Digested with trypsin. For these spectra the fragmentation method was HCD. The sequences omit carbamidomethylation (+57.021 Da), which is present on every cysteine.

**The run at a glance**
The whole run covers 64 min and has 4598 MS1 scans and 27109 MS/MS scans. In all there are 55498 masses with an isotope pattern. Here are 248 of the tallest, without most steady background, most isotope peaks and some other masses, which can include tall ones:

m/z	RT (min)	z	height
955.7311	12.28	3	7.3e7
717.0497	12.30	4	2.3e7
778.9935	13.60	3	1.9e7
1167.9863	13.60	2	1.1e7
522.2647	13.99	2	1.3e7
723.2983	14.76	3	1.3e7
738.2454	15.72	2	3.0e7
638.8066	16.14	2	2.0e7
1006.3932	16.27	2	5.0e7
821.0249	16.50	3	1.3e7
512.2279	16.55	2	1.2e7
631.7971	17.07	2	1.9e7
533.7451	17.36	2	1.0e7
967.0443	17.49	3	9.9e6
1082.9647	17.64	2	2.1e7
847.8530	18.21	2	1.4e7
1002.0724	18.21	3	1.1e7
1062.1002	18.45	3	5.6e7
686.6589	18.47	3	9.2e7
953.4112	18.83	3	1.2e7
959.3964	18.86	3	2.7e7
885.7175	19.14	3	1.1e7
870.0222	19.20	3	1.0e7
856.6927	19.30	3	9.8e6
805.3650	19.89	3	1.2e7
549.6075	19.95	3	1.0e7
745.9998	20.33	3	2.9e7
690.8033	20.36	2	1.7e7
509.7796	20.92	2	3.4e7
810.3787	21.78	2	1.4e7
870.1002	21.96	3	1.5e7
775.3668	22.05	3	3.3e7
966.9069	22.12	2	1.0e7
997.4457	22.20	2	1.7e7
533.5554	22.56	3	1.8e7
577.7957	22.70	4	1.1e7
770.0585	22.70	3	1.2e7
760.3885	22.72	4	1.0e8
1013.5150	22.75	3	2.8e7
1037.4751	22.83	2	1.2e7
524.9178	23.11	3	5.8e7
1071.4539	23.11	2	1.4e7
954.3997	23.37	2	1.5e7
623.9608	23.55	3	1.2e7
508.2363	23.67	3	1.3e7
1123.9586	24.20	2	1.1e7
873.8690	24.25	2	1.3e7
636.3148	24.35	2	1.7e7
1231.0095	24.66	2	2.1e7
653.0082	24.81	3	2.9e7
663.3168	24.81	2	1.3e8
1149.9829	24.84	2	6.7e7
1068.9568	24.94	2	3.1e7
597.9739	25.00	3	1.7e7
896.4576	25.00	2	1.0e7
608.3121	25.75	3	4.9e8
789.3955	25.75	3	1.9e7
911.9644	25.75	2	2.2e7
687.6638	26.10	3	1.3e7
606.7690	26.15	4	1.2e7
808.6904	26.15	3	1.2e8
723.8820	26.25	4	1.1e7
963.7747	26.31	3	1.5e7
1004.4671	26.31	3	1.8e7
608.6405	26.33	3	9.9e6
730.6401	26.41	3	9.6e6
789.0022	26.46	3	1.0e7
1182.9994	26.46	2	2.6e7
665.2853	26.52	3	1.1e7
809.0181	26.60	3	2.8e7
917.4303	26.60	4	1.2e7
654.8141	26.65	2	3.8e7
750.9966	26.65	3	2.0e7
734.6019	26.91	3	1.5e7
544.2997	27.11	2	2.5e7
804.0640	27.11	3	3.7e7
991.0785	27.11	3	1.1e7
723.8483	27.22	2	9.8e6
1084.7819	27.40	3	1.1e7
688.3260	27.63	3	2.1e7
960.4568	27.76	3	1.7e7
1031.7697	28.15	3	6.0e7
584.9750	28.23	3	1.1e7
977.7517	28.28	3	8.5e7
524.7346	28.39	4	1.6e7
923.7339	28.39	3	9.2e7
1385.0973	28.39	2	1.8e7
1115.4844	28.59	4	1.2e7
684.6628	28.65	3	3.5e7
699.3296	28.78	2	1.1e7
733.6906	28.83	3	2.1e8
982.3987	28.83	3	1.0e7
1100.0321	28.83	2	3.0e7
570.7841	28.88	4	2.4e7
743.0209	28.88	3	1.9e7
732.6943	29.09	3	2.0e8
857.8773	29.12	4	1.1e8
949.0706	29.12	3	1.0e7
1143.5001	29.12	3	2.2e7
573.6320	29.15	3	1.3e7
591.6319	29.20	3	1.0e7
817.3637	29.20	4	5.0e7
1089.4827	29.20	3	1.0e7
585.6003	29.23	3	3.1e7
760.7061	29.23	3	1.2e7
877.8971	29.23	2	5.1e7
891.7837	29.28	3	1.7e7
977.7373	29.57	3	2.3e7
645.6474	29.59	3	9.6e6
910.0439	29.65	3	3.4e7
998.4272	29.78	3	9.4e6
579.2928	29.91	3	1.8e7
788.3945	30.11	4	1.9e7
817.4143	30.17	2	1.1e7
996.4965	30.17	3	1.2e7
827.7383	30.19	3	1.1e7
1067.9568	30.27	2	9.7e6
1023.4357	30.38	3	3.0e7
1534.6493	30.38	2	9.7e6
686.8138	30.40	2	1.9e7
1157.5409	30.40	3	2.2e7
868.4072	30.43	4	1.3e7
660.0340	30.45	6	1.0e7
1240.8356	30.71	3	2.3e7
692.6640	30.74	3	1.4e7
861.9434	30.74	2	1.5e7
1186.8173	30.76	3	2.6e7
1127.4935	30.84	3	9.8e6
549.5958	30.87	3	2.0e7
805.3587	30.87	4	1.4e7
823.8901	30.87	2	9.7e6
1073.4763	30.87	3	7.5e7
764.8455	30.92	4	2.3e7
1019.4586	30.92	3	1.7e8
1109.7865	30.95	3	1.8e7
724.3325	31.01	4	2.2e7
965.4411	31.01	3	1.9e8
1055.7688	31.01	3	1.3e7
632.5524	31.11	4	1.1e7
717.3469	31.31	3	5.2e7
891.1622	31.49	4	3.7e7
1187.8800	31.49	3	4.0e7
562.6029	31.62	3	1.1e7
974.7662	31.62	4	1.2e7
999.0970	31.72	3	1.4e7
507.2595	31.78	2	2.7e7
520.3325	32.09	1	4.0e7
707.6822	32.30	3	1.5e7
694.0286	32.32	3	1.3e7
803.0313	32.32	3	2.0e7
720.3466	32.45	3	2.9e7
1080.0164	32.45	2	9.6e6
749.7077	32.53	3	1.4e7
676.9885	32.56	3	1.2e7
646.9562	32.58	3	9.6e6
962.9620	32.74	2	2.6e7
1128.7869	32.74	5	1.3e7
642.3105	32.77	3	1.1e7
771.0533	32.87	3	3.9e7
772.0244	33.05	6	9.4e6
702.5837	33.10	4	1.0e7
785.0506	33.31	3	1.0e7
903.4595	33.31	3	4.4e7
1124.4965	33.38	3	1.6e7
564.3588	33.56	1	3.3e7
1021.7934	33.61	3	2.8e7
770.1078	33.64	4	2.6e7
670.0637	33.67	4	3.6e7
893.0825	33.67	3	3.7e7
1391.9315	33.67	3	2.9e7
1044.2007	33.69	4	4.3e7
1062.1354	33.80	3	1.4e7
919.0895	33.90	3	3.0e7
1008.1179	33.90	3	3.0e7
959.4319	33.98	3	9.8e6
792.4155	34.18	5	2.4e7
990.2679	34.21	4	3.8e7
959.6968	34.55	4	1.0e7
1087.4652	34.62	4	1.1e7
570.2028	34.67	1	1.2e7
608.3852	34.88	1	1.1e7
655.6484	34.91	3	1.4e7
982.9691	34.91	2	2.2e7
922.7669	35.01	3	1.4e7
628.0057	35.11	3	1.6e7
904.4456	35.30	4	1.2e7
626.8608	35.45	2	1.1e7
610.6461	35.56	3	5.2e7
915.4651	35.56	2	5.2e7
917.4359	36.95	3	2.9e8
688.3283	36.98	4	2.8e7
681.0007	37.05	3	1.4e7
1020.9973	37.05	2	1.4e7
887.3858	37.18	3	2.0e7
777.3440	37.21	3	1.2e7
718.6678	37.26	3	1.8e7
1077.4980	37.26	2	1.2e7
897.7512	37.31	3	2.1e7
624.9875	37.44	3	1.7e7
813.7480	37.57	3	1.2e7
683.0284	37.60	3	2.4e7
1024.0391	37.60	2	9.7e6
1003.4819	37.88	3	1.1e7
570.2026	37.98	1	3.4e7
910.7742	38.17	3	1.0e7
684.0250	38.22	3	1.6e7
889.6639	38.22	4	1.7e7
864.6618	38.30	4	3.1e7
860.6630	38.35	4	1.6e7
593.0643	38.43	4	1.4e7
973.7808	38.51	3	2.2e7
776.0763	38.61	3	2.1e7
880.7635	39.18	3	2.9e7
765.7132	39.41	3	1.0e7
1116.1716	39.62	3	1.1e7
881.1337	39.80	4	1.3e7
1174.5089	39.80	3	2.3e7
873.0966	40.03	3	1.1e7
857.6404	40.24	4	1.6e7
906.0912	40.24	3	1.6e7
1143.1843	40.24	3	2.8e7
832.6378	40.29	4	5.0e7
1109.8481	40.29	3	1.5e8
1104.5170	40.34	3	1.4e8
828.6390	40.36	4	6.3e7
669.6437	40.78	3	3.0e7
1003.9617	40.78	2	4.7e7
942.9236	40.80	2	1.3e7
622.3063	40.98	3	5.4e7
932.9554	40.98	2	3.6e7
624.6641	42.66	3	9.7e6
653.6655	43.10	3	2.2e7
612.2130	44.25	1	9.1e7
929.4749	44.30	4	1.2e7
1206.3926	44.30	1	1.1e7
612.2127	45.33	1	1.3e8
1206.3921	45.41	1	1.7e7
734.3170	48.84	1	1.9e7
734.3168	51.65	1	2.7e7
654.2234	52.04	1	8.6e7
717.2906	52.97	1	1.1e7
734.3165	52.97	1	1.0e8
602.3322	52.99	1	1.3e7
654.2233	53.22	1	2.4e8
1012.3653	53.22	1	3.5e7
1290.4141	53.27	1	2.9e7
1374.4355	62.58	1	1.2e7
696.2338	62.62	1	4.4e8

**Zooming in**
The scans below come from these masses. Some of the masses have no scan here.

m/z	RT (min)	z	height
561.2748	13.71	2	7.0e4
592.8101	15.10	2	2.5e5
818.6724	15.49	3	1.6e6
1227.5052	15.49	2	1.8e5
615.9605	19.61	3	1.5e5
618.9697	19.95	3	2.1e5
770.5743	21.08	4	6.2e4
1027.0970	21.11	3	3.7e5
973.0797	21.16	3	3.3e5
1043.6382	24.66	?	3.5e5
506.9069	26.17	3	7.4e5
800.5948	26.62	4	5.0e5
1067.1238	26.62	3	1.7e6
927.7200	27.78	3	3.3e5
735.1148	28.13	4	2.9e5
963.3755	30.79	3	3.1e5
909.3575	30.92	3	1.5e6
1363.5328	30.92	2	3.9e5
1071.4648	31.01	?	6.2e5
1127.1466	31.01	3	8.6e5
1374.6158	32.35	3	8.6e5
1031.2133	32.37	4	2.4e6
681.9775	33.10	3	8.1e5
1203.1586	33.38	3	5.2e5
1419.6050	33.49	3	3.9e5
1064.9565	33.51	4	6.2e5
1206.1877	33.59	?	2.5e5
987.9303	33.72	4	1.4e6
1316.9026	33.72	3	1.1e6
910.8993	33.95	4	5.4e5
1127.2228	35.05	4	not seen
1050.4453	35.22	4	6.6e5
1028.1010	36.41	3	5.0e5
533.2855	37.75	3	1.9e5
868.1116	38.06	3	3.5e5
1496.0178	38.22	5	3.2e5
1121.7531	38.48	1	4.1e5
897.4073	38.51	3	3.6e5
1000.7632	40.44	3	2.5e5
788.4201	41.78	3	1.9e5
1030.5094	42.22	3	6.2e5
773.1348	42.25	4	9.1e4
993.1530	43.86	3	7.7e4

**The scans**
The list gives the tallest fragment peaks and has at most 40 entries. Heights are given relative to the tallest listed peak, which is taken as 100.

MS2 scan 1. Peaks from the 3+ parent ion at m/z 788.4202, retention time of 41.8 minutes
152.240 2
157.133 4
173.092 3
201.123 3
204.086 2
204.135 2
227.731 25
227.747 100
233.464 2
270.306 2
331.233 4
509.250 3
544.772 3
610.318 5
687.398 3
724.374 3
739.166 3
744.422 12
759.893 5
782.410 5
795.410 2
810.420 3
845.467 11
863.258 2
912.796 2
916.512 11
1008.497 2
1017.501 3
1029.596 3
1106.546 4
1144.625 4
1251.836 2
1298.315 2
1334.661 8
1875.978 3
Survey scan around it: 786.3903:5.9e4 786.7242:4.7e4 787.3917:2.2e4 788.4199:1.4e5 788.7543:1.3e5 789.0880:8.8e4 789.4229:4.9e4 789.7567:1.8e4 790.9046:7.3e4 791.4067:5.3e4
Call: IGQGASGTVYTALDIATGQEVAIK
Probability correct: 0.90
Other contenders: none close
Peak annotations: 331.233 -> y3 | 687.398 -> y6 | 744.422 -> y7 | 782.410 -> p-H2O+++ | 845.467 -> y8 | 916.512 -> y9 | 1017.501 -> b11-H2O | 1029.596 -> y10 | 1106.546 -> b12 | 1144.625 -> y11 | 1334.661 -> b14

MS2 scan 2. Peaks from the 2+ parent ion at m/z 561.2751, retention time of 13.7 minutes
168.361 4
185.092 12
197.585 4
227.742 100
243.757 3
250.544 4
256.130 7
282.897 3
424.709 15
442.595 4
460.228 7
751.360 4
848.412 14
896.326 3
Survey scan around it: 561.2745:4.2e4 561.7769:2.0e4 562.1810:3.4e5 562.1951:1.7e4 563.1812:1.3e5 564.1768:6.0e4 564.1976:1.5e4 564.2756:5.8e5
Call: TTAPGGSASSGTK
Probability correct: 0.90
Other contenders: none close
Peak annotations: 185.092 -> b2-H2O | 256.130 -> b3-H2O | 424.709 -> y10++ | 460.228 -> y11++ | 751.360 -> y9 | 848.412 -> y10

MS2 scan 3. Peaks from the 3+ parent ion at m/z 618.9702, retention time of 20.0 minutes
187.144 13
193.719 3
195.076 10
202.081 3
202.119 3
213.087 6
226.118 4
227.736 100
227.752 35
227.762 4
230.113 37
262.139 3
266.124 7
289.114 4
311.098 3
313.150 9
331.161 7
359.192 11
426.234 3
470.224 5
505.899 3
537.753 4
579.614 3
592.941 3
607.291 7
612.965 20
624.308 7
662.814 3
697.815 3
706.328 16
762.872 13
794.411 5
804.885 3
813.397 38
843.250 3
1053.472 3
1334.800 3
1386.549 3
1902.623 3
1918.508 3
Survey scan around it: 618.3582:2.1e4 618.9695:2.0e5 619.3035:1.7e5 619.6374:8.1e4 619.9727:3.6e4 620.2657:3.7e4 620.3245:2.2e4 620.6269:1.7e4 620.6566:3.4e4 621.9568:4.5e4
Call: TQTISNSGSANGIHQPDK
Probability correct: 0.90
Other contenders: none close
Peak annotations: 202.081 -> internal SN | 202.119 -> a2 | 213.087 -> b2-NH3 | 226.118 -> internal QP | 230.113 -> b2 | 262.139 -> y2 | 266.124 -> internal HQ | 289.114 -> internal SNS | 313.150 -> b3-H2O | 331.161 -> b3 | 359.192 -> y3 | 426.234 -> b4-H2O | 470.224 -> y4-NH3 | 612.965 -> p-H2O+++ | 624.308 -> y5 | 662.814 -> y13++ | 697.815 -> y14-NH3++ | 706.328 -> y14++ | 762.872 -> y15++ | 794.411 -> y7 | 804.885 -> y16-NH3++ | 813.397 -> y16++

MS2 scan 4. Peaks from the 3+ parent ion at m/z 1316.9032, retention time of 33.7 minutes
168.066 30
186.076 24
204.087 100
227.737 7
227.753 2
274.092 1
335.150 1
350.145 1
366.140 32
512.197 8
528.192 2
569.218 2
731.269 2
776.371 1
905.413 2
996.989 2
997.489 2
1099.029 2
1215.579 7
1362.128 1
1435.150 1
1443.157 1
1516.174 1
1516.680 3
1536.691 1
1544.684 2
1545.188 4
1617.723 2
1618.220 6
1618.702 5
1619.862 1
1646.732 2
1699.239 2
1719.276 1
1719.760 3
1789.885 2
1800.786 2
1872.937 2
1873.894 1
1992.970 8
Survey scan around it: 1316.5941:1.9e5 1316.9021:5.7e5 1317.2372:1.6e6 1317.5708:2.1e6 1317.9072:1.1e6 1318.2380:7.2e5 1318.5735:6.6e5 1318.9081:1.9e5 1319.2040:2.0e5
Call: FLNVTPNVEVNVECR plus an N-glycan near 2159 Da; its composition is open
Probability correct: 0.90
Other contenders: none close
Peak annotations: 168.066 -> oxonium HexNAc-2H2O | 186.076 -> oxonium HexNAc-H2O | 204.087 -> oxonium HexNAc | 335.150 -> y2 | 366.140 -> oxonium HexHexNAc | 512.197 -> oxonium HexHexNAcFuc | 528.192 -> oxonium Hex2HexNAc | 776.371 -> y6 | 905.413 -> y7 | 996.989 -> Y1++ | 997.489 -> b9-NH3 | 1215.579 -> y10 | 1789.885 -> Y0 | 1992.970 -> Y1

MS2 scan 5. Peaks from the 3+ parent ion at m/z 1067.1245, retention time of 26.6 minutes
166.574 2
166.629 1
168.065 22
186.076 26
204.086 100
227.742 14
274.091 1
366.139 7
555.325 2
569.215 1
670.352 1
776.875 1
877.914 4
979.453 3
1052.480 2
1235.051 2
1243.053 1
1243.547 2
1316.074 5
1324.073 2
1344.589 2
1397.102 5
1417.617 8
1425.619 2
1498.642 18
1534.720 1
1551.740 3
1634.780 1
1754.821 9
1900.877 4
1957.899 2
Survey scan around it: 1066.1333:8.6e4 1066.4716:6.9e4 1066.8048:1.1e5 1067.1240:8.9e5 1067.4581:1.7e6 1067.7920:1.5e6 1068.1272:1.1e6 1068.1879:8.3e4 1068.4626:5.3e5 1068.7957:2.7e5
Call: unknown

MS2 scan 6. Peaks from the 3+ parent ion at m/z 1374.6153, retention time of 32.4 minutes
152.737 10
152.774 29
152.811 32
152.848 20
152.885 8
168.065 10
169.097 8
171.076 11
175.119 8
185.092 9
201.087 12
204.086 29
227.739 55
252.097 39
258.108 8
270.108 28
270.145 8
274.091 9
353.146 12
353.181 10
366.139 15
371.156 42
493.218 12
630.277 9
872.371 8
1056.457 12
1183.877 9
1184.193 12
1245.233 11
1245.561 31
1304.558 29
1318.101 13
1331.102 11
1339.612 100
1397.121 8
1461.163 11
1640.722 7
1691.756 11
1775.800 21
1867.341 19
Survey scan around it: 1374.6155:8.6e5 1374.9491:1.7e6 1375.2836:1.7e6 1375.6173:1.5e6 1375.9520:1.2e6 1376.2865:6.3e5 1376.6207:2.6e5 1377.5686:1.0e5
Call: [Acetyl]-ASSTPSPATSSNAGADPNTTNLRPTTYDTWCGVAHGCTR
Probability correct: 0.90
Other contenders: none close
Peak annotations: 175.119 -> y1 | 201.087 -> b2 | 270.108 -> b3-H2O | 270.145 -> internal PAT | 353.181 -> internal PSPA | 371.156 -> b4-H2O | 493.218 -> y4 | 630.277 -> y5 | 1304.558 -> y11 | 1331.102 -> y23-NH3++ | 1339.612 -> y23++ | 1397.121 -> y24++ | 1461.163 -> y26++ | 1640.722 -> y30++ | 1867.341 -> y35++

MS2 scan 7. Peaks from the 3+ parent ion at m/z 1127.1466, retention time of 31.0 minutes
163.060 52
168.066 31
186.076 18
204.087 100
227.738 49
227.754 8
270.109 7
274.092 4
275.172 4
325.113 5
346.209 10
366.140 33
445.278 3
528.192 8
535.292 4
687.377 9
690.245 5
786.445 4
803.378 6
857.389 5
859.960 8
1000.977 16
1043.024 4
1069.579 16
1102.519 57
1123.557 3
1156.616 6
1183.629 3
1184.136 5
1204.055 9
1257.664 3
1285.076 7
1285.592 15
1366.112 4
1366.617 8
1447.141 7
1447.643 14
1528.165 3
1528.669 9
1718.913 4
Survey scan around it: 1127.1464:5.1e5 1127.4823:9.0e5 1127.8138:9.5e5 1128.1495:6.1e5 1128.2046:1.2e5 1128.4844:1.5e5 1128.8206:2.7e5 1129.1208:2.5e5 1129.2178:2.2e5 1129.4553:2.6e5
Call: GPDLSNCTSPWVNQVAQK, glycosylated (about 1378 Da of glycan, composition uncertain)
Probability correct: 0.90
Other contenders: none close
Peak annotations: 168.066 -> oxonium HexNAc-2H2O | 186.076 -> oxonium HexNAc-H2O | 204.087 -> oxonium HexNAc | 270.109 -> b3 | 275.172 -> y2 | 346.209 -> y3 | 366.140 -> oxonium HexHexNAc | 445.278 -> y4 | 528.192 -> oxonium Hex2HexNAc | 535.292 -> y9++ | 687.377 -> y6 | 786.445 -> y7 | 1000.977 -> Y0++ | 1069.579 -> y9 | 1102.519 -> Y1++ | 1156.616 -> y10 | 1204.055 -> Y2++ | 1257.664 -> y11 | 1285.076 -> Y3++ | 1366.112 -> Y4++ | 1366.617 -> Y4++ iso1 | 1447.141 -> Y5++ | 1447.643 -> Y5++ iso1

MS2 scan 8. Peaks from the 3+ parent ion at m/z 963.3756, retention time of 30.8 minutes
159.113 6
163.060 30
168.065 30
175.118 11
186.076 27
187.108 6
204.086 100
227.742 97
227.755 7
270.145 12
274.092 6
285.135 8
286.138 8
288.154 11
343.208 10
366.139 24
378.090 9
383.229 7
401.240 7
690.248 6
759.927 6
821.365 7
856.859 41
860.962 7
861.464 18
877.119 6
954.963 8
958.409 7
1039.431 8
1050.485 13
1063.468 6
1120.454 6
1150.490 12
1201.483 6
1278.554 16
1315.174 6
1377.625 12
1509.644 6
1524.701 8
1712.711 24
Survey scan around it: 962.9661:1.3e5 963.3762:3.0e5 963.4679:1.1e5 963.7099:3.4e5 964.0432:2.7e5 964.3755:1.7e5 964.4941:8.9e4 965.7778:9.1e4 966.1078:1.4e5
Call: no confident match

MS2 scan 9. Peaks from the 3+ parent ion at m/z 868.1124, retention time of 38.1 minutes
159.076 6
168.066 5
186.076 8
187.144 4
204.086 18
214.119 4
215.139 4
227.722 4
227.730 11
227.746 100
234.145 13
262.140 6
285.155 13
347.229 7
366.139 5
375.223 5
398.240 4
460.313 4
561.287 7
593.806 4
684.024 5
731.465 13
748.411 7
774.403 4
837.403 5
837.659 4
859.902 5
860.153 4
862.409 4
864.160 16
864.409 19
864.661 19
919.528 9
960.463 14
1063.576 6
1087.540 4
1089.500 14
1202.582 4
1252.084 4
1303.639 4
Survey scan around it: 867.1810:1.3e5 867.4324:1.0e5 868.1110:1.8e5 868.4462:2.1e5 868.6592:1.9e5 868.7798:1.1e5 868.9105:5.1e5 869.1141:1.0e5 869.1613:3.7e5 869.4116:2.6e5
Call: GVQIQTSSSQAVLTLEGENVGELDK
Probability correct: 0.90
Other contenders: none close
Peak annotations: 262.140 -> y2 | 285.155 -> b3 | 375.223 -> y3 | 398.240 -> b4 | 561.287 -> y5 | 774.403 -> y7 | 960.463 -> y9 | 1087.540 -> b11 | 1089.500 -> y10 | 1202.582 -> y11 | 1303.639 -> y12

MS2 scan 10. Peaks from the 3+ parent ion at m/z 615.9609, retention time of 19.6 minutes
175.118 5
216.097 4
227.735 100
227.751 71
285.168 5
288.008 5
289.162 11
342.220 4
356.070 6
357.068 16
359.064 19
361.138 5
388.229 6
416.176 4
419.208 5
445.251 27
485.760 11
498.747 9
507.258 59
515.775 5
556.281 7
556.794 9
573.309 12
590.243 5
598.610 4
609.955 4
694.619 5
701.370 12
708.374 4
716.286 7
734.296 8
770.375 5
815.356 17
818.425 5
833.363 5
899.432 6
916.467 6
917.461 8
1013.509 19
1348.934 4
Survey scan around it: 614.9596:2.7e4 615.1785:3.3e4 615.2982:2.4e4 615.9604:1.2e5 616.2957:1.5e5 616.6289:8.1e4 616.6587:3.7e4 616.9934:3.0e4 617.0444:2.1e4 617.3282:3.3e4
Call: SGSETQGSVPSQQQGVGGR
Probability correct: 0.99
Other contenders: none close
Peak annotations: 175.118 -> y1 | 216.097 -> internal SQ | 289.162 -> y3 | 361.138 -> b4 | 388.229 -> y4 | 416.176 -> internal ETQG | 445.251 -> y5 | 498.747 -> y10-NH3++ | 507.258 -> y10++ | 556.281 -> y6-NH3 | 556.794 -> y11++ | 573.309 -> y6 | 590.243 -> b6 | 609.955 -> p-H2O+++ | 701.370 -> y7 | 716.286 -> b8-H2O | 734.296 -> b8 | 815.356 -> b9-H2O | 833.363 -> b9 | 899.432 -> y9-NH3 | 916.467 -> y9 | 1013.509 -> y10

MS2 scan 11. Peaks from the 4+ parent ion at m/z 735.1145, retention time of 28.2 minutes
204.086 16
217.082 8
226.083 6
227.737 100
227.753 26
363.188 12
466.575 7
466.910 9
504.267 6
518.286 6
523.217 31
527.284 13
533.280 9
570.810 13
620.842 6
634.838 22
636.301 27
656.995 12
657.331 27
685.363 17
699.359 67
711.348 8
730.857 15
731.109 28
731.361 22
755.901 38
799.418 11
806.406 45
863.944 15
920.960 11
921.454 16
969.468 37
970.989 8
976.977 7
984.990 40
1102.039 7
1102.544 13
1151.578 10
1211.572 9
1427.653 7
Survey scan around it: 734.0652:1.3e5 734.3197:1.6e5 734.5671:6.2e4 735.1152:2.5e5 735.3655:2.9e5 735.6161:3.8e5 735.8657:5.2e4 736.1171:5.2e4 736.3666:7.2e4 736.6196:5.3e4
Call: RRPVSVSPSSSQEISENQYAVICSEK
Probability correct: 0.99
Other contenders: none close
Peak annotations: 217.082 -> internal SE | 363.188 -> y3 | 466.575 -> b13+++ | 466.910 -> b13+++ iso1 | 504.267 -> b14+++ | 518.286 -> b10-H2O++ | 523.217 -> y4 | 533.280 -> b15+++ | 570.810 -> b11++ | 634.838 -> b12++ | 636.301 -> y5 | 656.995 -> b18+++ | 657.331 -> b18+++ iso1 | 699.359 -> b13++ | 711.348 -> b19+++ | 730.857 -> p-NH3++++ | 731.109 -> p-NH3++++ iso1 | 731.361 -> p-NH3++++ iso2 | 755.901 -> b14++ | 799.418 -> b15++ | 806.406 -> y7 | 863.944 -> b16++ | 920.960 -> b17++ | 921.454 -> b17++ iso1 | 969.468 -> y8 | 984.990 -> b18++ | 1102.039 -> b20++ | 1102.544 -> b20++ iso1 | 1151.578 -> b21++ | 1211.572 -> y10 | 1427.653 -> y12

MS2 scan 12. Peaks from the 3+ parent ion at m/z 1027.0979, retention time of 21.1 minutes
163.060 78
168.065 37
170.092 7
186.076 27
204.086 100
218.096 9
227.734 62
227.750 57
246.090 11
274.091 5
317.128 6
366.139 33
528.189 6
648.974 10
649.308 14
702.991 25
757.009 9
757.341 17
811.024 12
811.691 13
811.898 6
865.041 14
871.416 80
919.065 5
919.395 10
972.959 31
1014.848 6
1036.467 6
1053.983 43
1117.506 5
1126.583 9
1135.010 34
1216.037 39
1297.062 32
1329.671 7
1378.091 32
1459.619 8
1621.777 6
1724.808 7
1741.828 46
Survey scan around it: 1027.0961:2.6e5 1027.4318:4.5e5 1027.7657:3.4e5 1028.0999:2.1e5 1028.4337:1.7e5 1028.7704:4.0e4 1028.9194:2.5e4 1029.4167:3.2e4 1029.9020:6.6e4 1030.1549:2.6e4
Call: NMANGQPHSVN[Glycan:HexNAc2Hex7]ITR
Probability correct: 0.90
Other contenders: none close
Peak annotations: 168.065 -> oxonium HexNAc-2H2O | 186.076 -> oxonium HexNAc-H2O | 204.086 -> oxonium HexNAc | 218.096 -> a2 | 246.090 -> b2 | 317.128 -> b3 | 366.139 -> oxonium HexHexNAc | 528.189 -> oxonium Hex2HexNAc | 648.974 -> Y2+++ | 649.308 -> Y2+++ iso1 | 702.991 -> Y3+++ | 757.009 -> Y4+++ | 757.341 -> Y4+++ iso1 | 811.024 -> Y5+++ | 871.416 -> Y1++ | 919.395 -> b9-H2O | 972.959 -> Y2++ | 1036.467 -> b10 | 1053.983 -> Y3++ | 1135.010 -> Y4++ | 1216.037 -> Y5++ | 1741.828 -> Y1

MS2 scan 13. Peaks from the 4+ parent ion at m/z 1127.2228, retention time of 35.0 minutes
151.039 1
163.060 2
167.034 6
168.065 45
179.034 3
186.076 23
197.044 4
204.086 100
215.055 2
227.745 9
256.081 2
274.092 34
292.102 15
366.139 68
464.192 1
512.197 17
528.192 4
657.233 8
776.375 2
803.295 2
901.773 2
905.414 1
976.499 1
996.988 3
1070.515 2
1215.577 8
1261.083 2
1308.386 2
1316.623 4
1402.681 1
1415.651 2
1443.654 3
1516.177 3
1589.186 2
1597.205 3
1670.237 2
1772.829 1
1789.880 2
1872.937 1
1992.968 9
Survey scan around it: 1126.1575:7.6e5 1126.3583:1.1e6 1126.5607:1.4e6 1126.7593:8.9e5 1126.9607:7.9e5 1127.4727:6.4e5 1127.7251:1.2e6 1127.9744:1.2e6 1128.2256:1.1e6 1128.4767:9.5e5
Call: FLN[Glycan:HexNAc5Hex6Fuc1NeuAc2]VTPNVEVNVECR
Probability correct: 0.90
Other contenders: none close
Peak annotations: 168.065 -> oxonium HexNAc-2H2O | 186.076 -> oxonium HexNAc-H2O | 204.086 -> oxonium HexNAc | 274.092 -> oxonium NeuAc-H2O | 292.102 -> oxonium NeuAc | 366.139 -> oxonium HexHexNAc | 464.192 -> y3 | 512.197 -> oxonium HexHexNAcFuc | 528.192 -> oxonium Hex2HexNAc | 657.233 -> oxonium HexHexNAcNeuAc | 776.375 -> y6 | 905.414 -> y7 | 996.988 -> Y1++ | 1215.577 -> y10 | 1316.623 -> y11 | 1789.880 -> Y0 | 1992.968 -> Y1

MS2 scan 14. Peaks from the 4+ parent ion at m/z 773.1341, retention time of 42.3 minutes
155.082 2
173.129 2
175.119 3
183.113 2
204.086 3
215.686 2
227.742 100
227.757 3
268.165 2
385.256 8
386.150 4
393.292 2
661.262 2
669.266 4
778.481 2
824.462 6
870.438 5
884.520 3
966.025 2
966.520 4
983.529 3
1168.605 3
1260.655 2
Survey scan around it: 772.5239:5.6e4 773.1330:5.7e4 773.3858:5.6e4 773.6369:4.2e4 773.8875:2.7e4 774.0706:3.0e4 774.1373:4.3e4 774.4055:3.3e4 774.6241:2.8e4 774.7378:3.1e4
Call: DSQGLCIPCQPGEPGLLVGQINQQDPLR
Probability correct: 0.90
Other contenders: none close
Peak annotations: 175.119 -> y1 | 385.256 -> y3 | 661.262 -> b6 | 824.462 -> y15++ | 870.438 -> y7 | 966.025 -> y18++ | 966.520 -> y18++ iso1 | 983.529 -> y8 | 1168.605 -> y10

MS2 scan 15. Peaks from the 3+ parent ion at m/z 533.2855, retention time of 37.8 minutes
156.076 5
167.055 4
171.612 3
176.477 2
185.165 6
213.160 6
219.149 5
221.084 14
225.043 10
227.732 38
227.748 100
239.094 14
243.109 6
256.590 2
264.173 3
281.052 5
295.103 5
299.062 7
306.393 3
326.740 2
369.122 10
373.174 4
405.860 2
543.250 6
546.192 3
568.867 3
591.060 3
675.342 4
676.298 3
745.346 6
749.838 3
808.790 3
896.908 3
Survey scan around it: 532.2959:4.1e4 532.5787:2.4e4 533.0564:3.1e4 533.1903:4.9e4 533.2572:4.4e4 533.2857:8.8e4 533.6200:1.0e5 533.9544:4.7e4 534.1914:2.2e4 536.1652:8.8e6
Call: IVEIVDAITTTAQSH
Probability correct: 0.75
Other contenders: none close
Peak annotations: 156.076 -> y1 | 185.165 -> a2 | 213.160 -> b2 | 243.109 -> y2 | 373.174 -> y7++ | 543.250 -> y5 | 745.346 -> y7

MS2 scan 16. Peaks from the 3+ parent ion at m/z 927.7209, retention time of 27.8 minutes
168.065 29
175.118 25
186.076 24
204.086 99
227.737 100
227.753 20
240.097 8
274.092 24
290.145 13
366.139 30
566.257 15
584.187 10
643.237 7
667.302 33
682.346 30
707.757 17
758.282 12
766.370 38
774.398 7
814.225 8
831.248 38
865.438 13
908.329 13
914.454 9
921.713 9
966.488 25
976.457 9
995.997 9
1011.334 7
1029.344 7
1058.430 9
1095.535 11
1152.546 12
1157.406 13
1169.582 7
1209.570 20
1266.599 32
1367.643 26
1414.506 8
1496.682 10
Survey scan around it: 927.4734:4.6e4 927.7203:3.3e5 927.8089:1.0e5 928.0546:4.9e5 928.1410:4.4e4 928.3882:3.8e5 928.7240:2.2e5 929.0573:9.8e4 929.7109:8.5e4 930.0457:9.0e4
Call: SCHGNCDPTQQETGGGETVVTFEDR
Probability correct: 0.99
Other contenders: none close
Peak annotations: 175.118 -> y1 | 290.145 -> y2 | 566.257 -> y4 | 643.237 -> b11++ | 667.302 -> y5 | 707.757 -> b12++ | 758.282 -> b13++ | 766.370 -> y6 | 814.225 -> b7-NH3 | 831.248 -> b7 | 865.438 -> y7 | 908.329 -> b17++ | 921.713 -> p-H2O+++ | 966.488 -> y8 | 1011.334 -> b9-H2O | 1029.344 -> b9 | 1095.535 -> y9 | 1152.546 -> y10 | 1157.406 -> b10 | 1209.570 -> y11 | 1266.599 -> y12 | 1367.643 -> y13 | 1414.506 -> b12 | 1496.682 -> y14

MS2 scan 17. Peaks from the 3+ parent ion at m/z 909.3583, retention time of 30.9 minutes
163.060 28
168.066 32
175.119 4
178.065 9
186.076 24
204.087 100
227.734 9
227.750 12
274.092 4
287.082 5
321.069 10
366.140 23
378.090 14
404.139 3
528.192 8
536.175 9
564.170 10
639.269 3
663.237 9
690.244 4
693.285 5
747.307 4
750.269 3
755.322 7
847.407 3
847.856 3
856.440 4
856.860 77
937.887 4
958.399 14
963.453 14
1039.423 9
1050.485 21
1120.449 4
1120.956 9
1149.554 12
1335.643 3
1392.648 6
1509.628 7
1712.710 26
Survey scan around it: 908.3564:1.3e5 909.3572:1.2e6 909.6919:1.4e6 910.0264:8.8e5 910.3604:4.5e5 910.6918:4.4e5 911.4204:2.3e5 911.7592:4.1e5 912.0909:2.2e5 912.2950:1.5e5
Call: CCGWVSPSNWTR carrying about 1216 Da of N-glycan of unsettled composition
Probability correct: 0.90
Other contenders: none close
Peak annotations: 168.066 -> oxonium HexNAc-2H2O | 175.119 -> y1 | 186.076 -> oxonium HexNAc-H2O | 204.087 -> oxonium HexNAc | 321.069 -> b2 | 366.140 -> oxonium HexHexNAc | 378.090 -> b3 | 404.139 -> internal CGW | 528.192 -> oxonium Hex2HexNAc | 536.175 -> a4 | 564.170 -> b4 | 639.269 -> Y2+++ | 663.237 -> b5 | 693.285 -> Y3+++ | 747.307 -> Y4+++ | 750.269 -> b6 | 755.322 -> Y0++ | 847.407 -> y7 | 856.860 -> Y1++ | 958.399 -> Y2++ | 1039.423 -> Y3++ | 1120.449 -> Y4++ | 1120.956 -> Y4++ iso1 | 1509.628 -> Y0 | 1712.710 -> Y1

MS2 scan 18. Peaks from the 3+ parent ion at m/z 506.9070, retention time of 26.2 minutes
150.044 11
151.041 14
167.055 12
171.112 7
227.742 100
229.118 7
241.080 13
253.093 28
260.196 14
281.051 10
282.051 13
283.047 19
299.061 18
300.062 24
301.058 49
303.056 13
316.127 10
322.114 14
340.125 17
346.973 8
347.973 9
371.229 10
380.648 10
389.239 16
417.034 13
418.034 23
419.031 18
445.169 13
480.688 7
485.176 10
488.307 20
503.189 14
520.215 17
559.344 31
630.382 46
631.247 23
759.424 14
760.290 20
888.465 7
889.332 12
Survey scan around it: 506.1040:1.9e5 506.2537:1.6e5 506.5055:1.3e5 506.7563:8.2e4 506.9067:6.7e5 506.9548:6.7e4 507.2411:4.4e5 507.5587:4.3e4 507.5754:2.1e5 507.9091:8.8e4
Call: DHSYQEEAAVELK
Probability correct: 0.99
Other contenders: none close
Peak annotations: 171.112 -> internal AV | 229.118 -> internal VE | 253.093 -> b2 | 260.196 -> y2 | 316.127 -> b5++ | 322.114 -> b3-H2O | 340.125 -> b3 | 371.229 -> y3-H2O | 380.648 -> b6++ | 389.239 -> y3 | 445.169 -> b7++ | 480.688 -> b8++ | 485.176 -> b4-H2O | 488.307 -> y4 | 503.189 -> b4 | 559.344 -> y5 | 630.382 -> y6 | 631.247 -> b5 | 759.424 -> y7 | 760.290 -> b6 | 888.465 -> y8 | 889.332 -> b7

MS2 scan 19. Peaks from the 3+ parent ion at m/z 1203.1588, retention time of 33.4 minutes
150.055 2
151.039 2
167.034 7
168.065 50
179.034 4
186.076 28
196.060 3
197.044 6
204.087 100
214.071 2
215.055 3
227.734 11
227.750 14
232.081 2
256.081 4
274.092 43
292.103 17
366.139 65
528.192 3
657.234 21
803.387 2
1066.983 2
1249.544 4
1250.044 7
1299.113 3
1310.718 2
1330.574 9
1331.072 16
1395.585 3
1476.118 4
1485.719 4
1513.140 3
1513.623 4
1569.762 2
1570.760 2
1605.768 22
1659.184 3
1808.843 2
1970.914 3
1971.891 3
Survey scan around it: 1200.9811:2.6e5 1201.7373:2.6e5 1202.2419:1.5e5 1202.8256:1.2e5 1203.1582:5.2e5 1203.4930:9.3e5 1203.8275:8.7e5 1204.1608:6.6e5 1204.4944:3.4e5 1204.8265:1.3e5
Call: not identified

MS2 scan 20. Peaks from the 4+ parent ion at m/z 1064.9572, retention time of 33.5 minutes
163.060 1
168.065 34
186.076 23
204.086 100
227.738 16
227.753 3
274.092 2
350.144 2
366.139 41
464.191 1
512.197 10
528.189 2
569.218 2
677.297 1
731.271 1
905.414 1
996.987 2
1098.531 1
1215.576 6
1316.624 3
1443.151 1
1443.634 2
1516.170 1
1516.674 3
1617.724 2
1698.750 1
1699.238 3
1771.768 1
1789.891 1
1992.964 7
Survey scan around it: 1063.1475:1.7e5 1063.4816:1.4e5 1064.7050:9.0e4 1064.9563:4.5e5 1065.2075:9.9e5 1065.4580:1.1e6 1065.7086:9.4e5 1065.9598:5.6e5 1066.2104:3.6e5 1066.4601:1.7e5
Call: FLNVTPNVEVNVECR carrying about 2467 Da of N-glycan of unsettled composition
Probability correct: 0.90
Other contenders: none close
Peak annotations: 168.065 -> oxonium HexNAc-2H2O | 186.076 -> oxonium HexNAc-H2O | 204.086 -> oxonium HexNAc | 366.139 -> oxonium HexHexNAc | 464.191 -> y3 | 512.197 -> oxonium HexHexNAcFuc | 528.189 -> oxonium Hex2HexNAc | 677.297 -> y5 | 905.414 -> y7 | 996.987 -> Y1++ | 1098.531 -> Y2++ | 1215.576 -> y10 | 1316.624 -> y11 | 1789.891 -> Y0 | 1992.964 -> Y1

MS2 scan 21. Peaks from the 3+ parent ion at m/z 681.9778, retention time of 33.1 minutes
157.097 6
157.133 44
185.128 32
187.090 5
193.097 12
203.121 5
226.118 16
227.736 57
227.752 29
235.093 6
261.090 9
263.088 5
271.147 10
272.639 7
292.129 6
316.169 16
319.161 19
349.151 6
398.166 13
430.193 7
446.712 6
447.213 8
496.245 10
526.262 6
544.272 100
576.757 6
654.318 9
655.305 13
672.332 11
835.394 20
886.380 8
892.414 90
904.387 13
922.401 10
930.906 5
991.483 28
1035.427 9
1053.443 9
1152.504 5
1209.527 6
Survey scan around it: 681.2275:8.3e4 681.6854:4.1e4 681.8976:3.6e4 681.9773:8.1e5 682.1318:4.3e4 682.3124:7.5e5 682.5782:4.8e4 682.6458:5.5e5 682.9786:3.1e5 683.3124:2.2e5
Call: ALMMESGTTMVGYQPQGDK
Probability correct: 0.99
Other contenders: none close
Peak annotations: 157.097 -> internal VG | 157.133 -> a2 | 185.128 -> b2 | 226.118 -> internal QP | 235.093 -> internal MM-CO | 261.090 -> internal ME | 263.088 -> internal MM | 272.639 -> y5++ | 292.129 -> internal YQ | 316.169 -> b3 | 319.161 -> y3 | 349.151 -> internal GYQ | 398.166 -> internal PQGD | 430.193 -> y4-NH3 | 446.712 -> y8++ | 447.213 -> b4 | 496.245 -> y9++ | 526.262 -> y5-H2O | 544.272 -> y5 | 654.318 -> y6-H2O | 655.305 -> y6-NH3 | 672.332 -> y6 | 835.394 -> y7 | 892.414 -> y8 | 904.387 -> b9-H2O | 922.401 -> b9 | 991.483 -> y9 | 1035.427 -> b10-H2O | 1053.443 -> b10 | 1152.504 -> b11 | 1209.527 -> b12

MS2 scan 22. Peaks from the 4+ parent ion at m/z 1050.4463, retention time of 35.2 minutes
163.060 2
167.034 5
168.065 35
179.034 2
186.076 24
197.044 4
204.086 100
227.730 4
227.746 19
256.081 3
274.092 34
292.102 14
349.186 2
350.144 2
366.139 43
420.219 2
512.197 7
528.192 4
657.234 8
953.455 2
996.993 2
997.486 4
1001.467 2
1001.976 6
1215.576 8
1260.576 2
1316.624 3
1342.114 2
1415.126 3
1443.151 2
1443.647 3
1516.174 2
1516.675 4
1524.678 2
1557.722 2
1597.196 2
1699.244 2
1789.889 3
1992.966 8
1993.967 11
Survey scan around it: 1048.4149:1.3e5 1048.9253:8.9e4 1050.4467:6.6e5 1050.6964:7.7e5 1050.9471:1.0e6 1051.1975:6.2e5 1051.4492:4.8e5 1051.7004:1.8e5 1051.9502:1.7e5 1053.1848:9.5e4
Call: not identified

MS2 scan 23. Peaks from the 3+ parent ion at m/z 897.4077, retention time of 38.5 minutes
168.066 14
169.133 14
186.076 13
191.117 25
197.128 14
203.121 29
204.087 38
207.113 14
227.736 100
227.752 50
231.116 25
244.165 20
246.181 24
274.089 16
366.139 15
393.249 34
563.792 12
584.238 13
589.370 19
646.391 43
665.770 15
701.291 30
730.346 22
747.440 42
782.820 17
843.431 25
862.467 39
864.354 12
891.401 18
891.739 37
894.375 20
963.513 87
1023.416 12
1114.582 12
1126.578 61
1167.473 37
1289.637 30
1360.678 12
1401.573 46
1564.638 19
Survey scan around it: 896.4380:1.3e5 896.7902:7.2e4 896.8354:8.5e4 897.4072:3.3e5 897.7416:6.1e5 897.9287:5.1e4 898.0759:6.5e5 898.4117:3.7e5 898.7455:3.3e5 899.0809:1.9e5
Call: AFGSSGGGCISEGYAYYTDTGPVFVK
Probability correct: 0.90
Other contenders: none close
Peak annotations: 191.117 -> a2 | 197.128 -> y3++ | 246.181 -> y2 | 393.249 -> y3 | 563.792 -> y10++ | 589.370 -> y5 | 646.391 -> y6 | 747.440 -> y7 | 862.467 -> y8 | 891.401 -> p-H2O+++ | 891.739 -> p-NH3+++ | 894.375 -> b10 | 963.513 -> y9 | 1126.578 -> y10 | 1167.473 -> b13 | 1289.637 -> y11 | 1360.678 -> y12 | 1401.573 -> b15 | 1564.638 -> b16

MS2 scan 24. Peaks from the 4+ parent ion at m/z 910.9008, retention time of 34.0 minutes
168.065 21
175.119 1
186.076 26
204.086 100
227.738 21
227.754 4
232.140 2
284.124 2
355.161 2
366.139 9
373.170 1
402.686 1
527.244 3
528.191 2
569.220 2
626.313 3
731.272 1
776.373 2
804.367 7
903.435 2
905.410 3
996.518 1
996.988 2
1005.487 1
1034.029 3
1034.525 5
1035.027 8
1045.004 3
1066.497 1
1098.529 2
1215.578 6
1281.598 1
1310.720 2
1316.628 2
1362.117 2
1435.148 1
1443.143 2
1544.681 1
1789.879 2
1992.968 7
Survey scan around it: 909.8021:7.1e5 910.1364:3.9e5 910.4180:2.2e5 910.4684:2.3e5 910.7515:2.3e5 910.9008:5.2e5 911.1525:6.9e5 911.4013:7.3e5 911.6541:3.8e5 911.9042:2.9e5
Call: FLNVTPNVEVNVECR plus an N-glycan near 1851 Da; its composition is open
Probability correct: 0.90
Other contenders: none close
Peak annotations: 168.065 -> oxonium HexNAc-2H2O | 175.119 -> y1 | 186.076 -> oxonium HexNAc-H2O | 204.086 -> oxonium HexNAc | 366.139 -> oxonium HexHexNAc | 528.191 -> oxonium Hex2HexNAc | 776.373 -> y6 | 905.410 -> y7 | 996.518 -> b9-H2O | 996.988 -> Y1++ | 1098.529 -> Y2++ | 1215.578 -> y10 | 1316.628 -> y11 | 1789.879 -> Y0 | 1992.968 -> Y1

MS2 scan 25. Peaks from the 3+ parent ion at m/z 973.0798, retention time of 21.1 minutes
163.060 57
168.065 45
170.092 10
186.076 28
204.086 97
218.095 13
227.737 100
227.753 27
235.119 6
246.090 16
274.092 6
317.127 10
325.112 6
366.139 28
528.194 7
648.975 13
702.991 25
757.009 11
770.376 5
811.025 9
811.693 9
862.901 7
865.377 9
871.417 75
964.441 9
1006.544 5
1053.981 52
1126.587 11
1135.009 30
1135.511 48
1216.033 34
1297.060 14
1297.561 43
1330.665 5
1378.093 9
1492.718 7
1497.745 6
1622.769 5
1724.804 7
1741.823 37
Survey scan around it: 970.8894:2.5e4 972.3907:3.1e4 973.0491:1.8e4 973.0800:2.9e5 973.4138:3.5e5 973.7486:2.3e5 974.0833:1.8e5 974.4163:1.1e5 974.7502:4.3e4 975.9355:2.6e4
Call: no reliable match

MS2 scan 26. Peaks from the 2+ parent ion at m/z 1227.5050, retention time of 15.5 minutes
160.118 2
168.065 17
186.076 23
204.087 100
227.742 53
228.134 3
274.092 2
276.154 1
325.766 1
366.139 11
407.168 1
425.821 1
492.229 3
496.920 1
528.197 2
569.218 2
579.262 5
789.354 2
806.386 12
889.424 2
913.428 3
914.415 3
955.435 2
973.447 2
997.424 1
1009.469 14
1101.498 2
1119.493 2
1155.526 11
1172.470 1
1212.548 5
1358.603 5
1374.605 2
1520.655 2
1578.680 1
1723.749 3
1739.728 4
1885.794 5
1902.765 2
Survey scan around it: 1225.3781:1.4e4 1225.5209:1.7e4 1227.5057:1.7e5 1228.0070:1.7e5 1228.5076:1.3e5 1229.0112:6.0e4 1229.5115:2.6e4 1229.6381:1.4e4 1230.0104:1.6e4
Call: N[Glycan:HexNAc5Hex3Fuc1]ISSEEK
Probability correct: 0.90
Other contenders: none close
Peak annotations: 168.065 -> oxonium HexNAc-2H2O | 186.076 -> oxonium HexNAc-H2O | 204.087 -> oxonium HexNAc | 228.134 -> b2 | 276.154 -> y2 | 366.139 -> oxonium HexHexNAc | 492.229 -> y4 | 528.197 -> oxonium Hex2HexNAc | 579.262 -> y5 | 806.386 -> Y0 | 1009.469 -> Y1 | 1155.526 -> Y1+Fuc | 1212.548 -> Y2 | 1358.603 -> Y2+Fuc | 1374.605 -> Y3

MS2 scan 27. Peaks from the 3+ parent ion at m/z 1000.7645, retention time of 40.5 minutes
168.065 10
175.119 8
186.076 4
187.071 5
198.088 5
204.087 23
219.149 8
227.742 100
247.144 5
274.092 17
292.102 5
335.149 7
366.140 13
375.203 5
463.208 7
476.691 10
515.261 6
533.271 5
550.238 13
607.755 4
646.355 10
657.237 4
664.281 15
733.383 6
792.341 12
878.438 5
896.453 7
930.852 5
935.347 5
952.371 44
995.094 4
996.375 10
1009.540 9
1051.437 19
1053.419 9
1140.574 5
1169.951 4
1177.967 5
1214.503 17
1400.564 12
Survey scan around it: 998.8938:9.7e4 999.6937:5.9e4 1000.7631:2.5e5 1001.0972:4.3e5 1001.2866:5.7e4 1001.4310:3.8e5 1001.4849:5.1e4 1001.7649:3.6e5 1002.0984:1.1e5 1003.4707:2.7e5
Call: FVQSALSYIMCNGEGEYVCQNSQCR
Probability correct: 0.99
Other contenders: none close
Peak annotations: 175.119 -> y1 | 187.071 -> internal GE | 219.149 -> a2 | 247.144 -> b2 | 335.149 -> y2 | 375.203 -> b3 | 463.208 -> y3 | 476.691 -> y7++ | 515.261 -> b5-H2O | 533.271 -> b5 | 550.238 -> y4 | 607.755 -> y9++ | 646.355 -> b6 | 664.281 -> y5 | 733.383 -> b7 | 792.341 -> y6 | 878.438 -> b8-H2O | 896.453 -> b8 | 930.852 -> y15++ | 935.347 -> y7-NH3 | 952.371 -> y7 | 995.094 -> p-NH3+++ | 996.375 -> y16++ | 1009.540 -> b9 | 1051.437 -> y8 | 1140.574 -> b10 | 1177.967 -> y19++ | 1214.503 -> y9 | 1400.564 -> y11

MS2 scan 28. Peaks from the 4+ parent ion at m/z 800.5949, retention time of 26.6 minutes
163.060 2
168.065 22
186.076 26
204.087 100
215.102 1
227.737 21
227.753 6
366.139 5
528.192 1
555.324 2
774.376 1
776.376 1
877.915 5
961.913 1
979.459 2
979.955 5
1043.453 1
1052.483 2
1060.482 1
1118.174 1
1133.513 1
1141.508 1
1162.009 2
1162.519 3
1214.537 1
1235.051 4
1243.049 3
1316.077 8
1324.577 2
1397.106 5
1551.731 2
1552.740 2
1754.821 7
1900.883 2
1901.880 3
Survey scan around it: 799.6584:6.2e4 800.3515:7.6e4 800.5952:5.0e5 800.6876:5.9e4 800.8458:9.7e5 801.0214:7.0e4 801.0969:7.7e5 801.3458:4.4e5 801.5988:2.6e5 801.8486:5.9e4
Call: no peptide assigned

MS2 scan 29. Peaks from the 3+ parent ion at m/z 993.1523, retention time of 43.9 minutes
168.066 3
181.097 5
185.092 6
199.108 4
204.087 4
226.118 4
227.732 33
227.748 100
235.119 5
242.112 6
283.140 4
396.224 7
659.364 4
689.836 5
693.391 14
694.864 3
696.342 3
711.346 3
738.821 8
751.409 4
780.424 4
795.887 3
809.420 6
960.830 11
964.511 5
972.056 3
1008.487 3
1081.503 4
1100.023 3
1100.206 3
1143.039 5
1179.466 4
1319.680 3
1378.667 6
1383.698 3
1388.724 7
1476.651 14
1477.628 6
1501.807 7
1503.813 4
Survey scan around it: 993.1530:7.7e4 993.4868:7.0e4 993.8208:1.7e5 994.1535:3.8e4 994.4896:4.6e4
Call: GPQLPTVSPSPPVMIPTVPHAEYIEGS[Phospho]P
Probability correct: 0.85
Other contenders: none close
Peak annotations: 185.092 -> y2-H3PO4 | 242.112 -> y3-H3PO4 | 283.140 -> b3 | 396.224 -> b4 | 689.836 -> y13-H3PO4++ | 693.391 -> b7 | 711.346 -> internal PHAEYI | 738.821 -> y13++ | 780.424 -> b8 | 964.511 -> b10 | 1081.503 -> y10-H3PO4 | 1143.039 -> y21++ | 1179.466 -> y10 | 1319.680 -> b25++ | 1378.667 -> y13-H3PO4 | 1388.724 -> b14 | 1476.651 -> y13 | 1501.807 -> b15

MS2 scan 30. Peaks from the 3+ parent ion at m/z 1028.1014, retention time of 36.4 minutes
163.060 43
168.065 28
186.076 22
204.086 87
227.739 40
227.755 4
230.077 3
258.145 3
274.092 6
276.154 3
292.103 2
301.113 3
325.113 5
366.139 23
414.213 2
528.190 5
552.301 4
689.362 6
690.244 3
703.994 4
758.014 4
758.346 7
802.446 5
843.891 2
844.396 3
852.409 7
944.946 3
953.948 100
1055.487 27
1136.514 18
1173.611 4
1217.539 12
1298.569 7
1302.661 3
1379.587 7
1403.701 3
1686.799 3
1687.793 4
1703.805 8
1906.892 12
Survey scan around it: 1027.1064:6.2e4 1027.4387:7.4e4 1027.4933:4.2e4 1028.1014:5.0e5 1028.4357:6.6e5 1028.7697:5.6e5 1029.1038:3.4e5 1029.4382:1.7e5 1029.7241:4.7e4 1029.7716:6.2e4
Call: DNATEEEILHYLEK carrying about 1378 Da of N-glycan of unsettled composition
Probability correct: 0.90
Other contenders: none close
Peak annotations: 168.065 -> oxonium HexNAc-2H2O | 186.076 -> oxonium HexNAc-H2O | 204.086 -> oxonium HexNAc | 230.077 -> b2 | 258.145 -> y2-H2O | 276.154 -> y2 | 301.113 -> b3 | 366.139 -> oxonium HexHexNAc | 414.213 -> internal LHY | 528.190 -> oxonium Hex2HexNAc | 552.301 -> y4 | 689.362 -> y5 | 703.994 -> Y2+++ | 758.014 -> Y3+++ | 758.346 -> Y3+++ iso1 | 802.446 -> y6 | 852.409 -> Y0++ | 953.948 -> Y1++ | 1055.487 -> Y2++ | 1136.514 -> Y3++ | 1173.611 -> y9 | 1217.539 -> Y4++ | 1302.661 -> y10 | 1403.701 -> y11 | 1703.805 -> Y0 | 1906.892 -> Y1

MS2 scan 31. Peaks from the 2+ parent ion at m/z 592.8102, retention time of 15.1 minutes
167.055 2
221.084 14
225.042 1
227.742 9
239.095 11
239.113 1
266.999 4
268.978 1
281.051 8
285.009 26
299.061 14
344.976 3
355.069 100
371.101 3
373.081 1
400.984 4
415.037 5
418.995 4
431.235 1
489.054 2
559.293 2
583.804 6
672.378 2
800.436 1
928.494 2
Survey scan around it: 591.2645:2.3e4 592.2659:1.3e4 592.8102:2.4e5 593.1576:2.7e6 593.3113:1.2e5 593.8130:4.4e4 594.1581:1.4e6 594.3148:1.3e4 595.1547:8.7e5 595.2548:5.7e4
Call: QQQQLQQQR
Probability correct: 0.90
Other contenders: none close
Peak annotations: 239.113 -> b2-H2O | 431.235 -> y3 | 559.293 -> y4 | 583.804 -> p-H2O++ | 672.378 -> y5 | 800.436 -> y6 | 928.494 -> y7

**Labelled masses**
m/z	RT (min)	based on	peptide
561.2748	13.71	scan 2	TTAPGGSASSGTK
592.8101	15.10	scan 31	QQQQLQQQR
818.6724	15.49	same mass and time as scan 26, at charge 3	N[Glycan:HexNAc5Hex3Fuc1]ISSEEK
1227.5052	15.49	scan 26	N[Glycan:HexNAc5Hex3Fuc1]ISSEEK
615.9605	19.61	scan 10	SGSETQGSVPSQQQGVGGR
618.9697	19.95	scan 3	TQTISNSGSANGIHQPDK
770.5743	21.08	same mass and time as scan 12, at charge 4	NMANGQPHSVN[Glycan:HexNAc2Hex7]ITR
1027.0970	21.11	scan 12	NMANGQPHSVN[Glycan:HexNAc2Hex7]ITR
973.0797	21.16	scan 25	unknown
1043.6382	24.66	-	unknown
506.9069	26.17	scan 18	DHSYQEEAAVELK
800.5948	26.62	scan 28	unknown
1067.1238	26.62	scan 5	unknown
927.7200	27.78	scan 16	SCHGNCDPTQQETGGGETVVTFEDR
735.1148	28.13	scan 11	RRPVSVSPSSSQEISENQYAVICSEK
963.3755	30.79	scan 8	unknown
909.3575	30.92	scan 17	CCGWVSPSNWTR with an N-glycan of about 1216 Da, composition not settled
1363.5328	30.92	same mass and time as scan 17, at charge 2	CCGWVSPSNWTR carrying about 1216 Da of N-glycan of unsettled composition
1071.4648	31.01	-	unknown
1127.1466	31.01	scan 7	GPDLSNCTSPWVNQVAQK plus an N-glycan near 1378 Da; its composition is open
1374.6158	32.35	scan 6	[Acetyl]-ASSTPSPATSSNAGADPNTTNLRPTTYDTWCGVAHGCTR
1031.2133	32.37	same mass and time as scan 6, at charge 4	[Acetyl]-ASSTPSPATSSNAGADPNTTNLRPTTYDTWCGVAHGCTR
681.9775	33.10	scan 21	ALMMESGTTMVGYQPQGDK
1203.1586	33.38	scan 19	unknown
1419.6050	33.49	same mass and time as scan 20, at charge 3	FLNVTPNVEVNVECR with an N-glycan of about 2467 Da, composition not settled
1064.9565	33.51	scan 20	FLNVTPNVEVNVECR carrying about 2467 Da of N-glycan of unsettled composition
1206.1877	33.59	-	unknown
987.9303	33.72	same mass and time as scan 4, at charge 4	FLNVTPNVEVNVECR with an N-glycan of about 2159 Da, composition not settled
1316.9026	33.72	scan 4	FLNVTPNVEVNVECR with an N-glycan of about 2159 Da, composition not settled
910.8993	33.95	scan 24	FLNVTPNVEVNVECR plus an N-glycan near 1851 Da; its composition is open
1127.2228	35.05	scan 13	FLN[Glycan:HexNAc5Hex6Fuc1NeuAc2]VTPNVEVNVECR
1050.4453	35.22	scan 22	unknown
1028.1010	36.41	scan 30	DNATEEEILHYLEK plus an N-glycan near 1378 Da; its composition is open
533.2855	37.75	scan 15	IVEIVDAITTTAQSH (uncertain)
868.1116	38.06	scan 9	GVQIQTSSSQAVLTLEGENVGELDK
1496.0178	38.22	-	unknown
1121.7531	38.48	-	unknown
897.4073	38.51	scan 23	AFGSSGGGCISEGYAYYTDTGPVFVK
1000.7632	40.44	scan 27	FVQSALSYIMCNGEGEYVCQNSQCR
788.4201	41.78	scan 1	IGQGASGTVYTALDIATGQEVAIK
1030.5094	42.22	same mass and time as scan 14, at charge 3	DSQGLCIPCQPGEPGLLVGQINQQDPLR
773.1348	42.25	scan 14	DSQGLCIPCQPGEPGLLVGQINQQDPLR
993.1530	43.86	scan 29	GPQLPTVSPSPPVMIPTVPHAEYIEGS[Phospho]P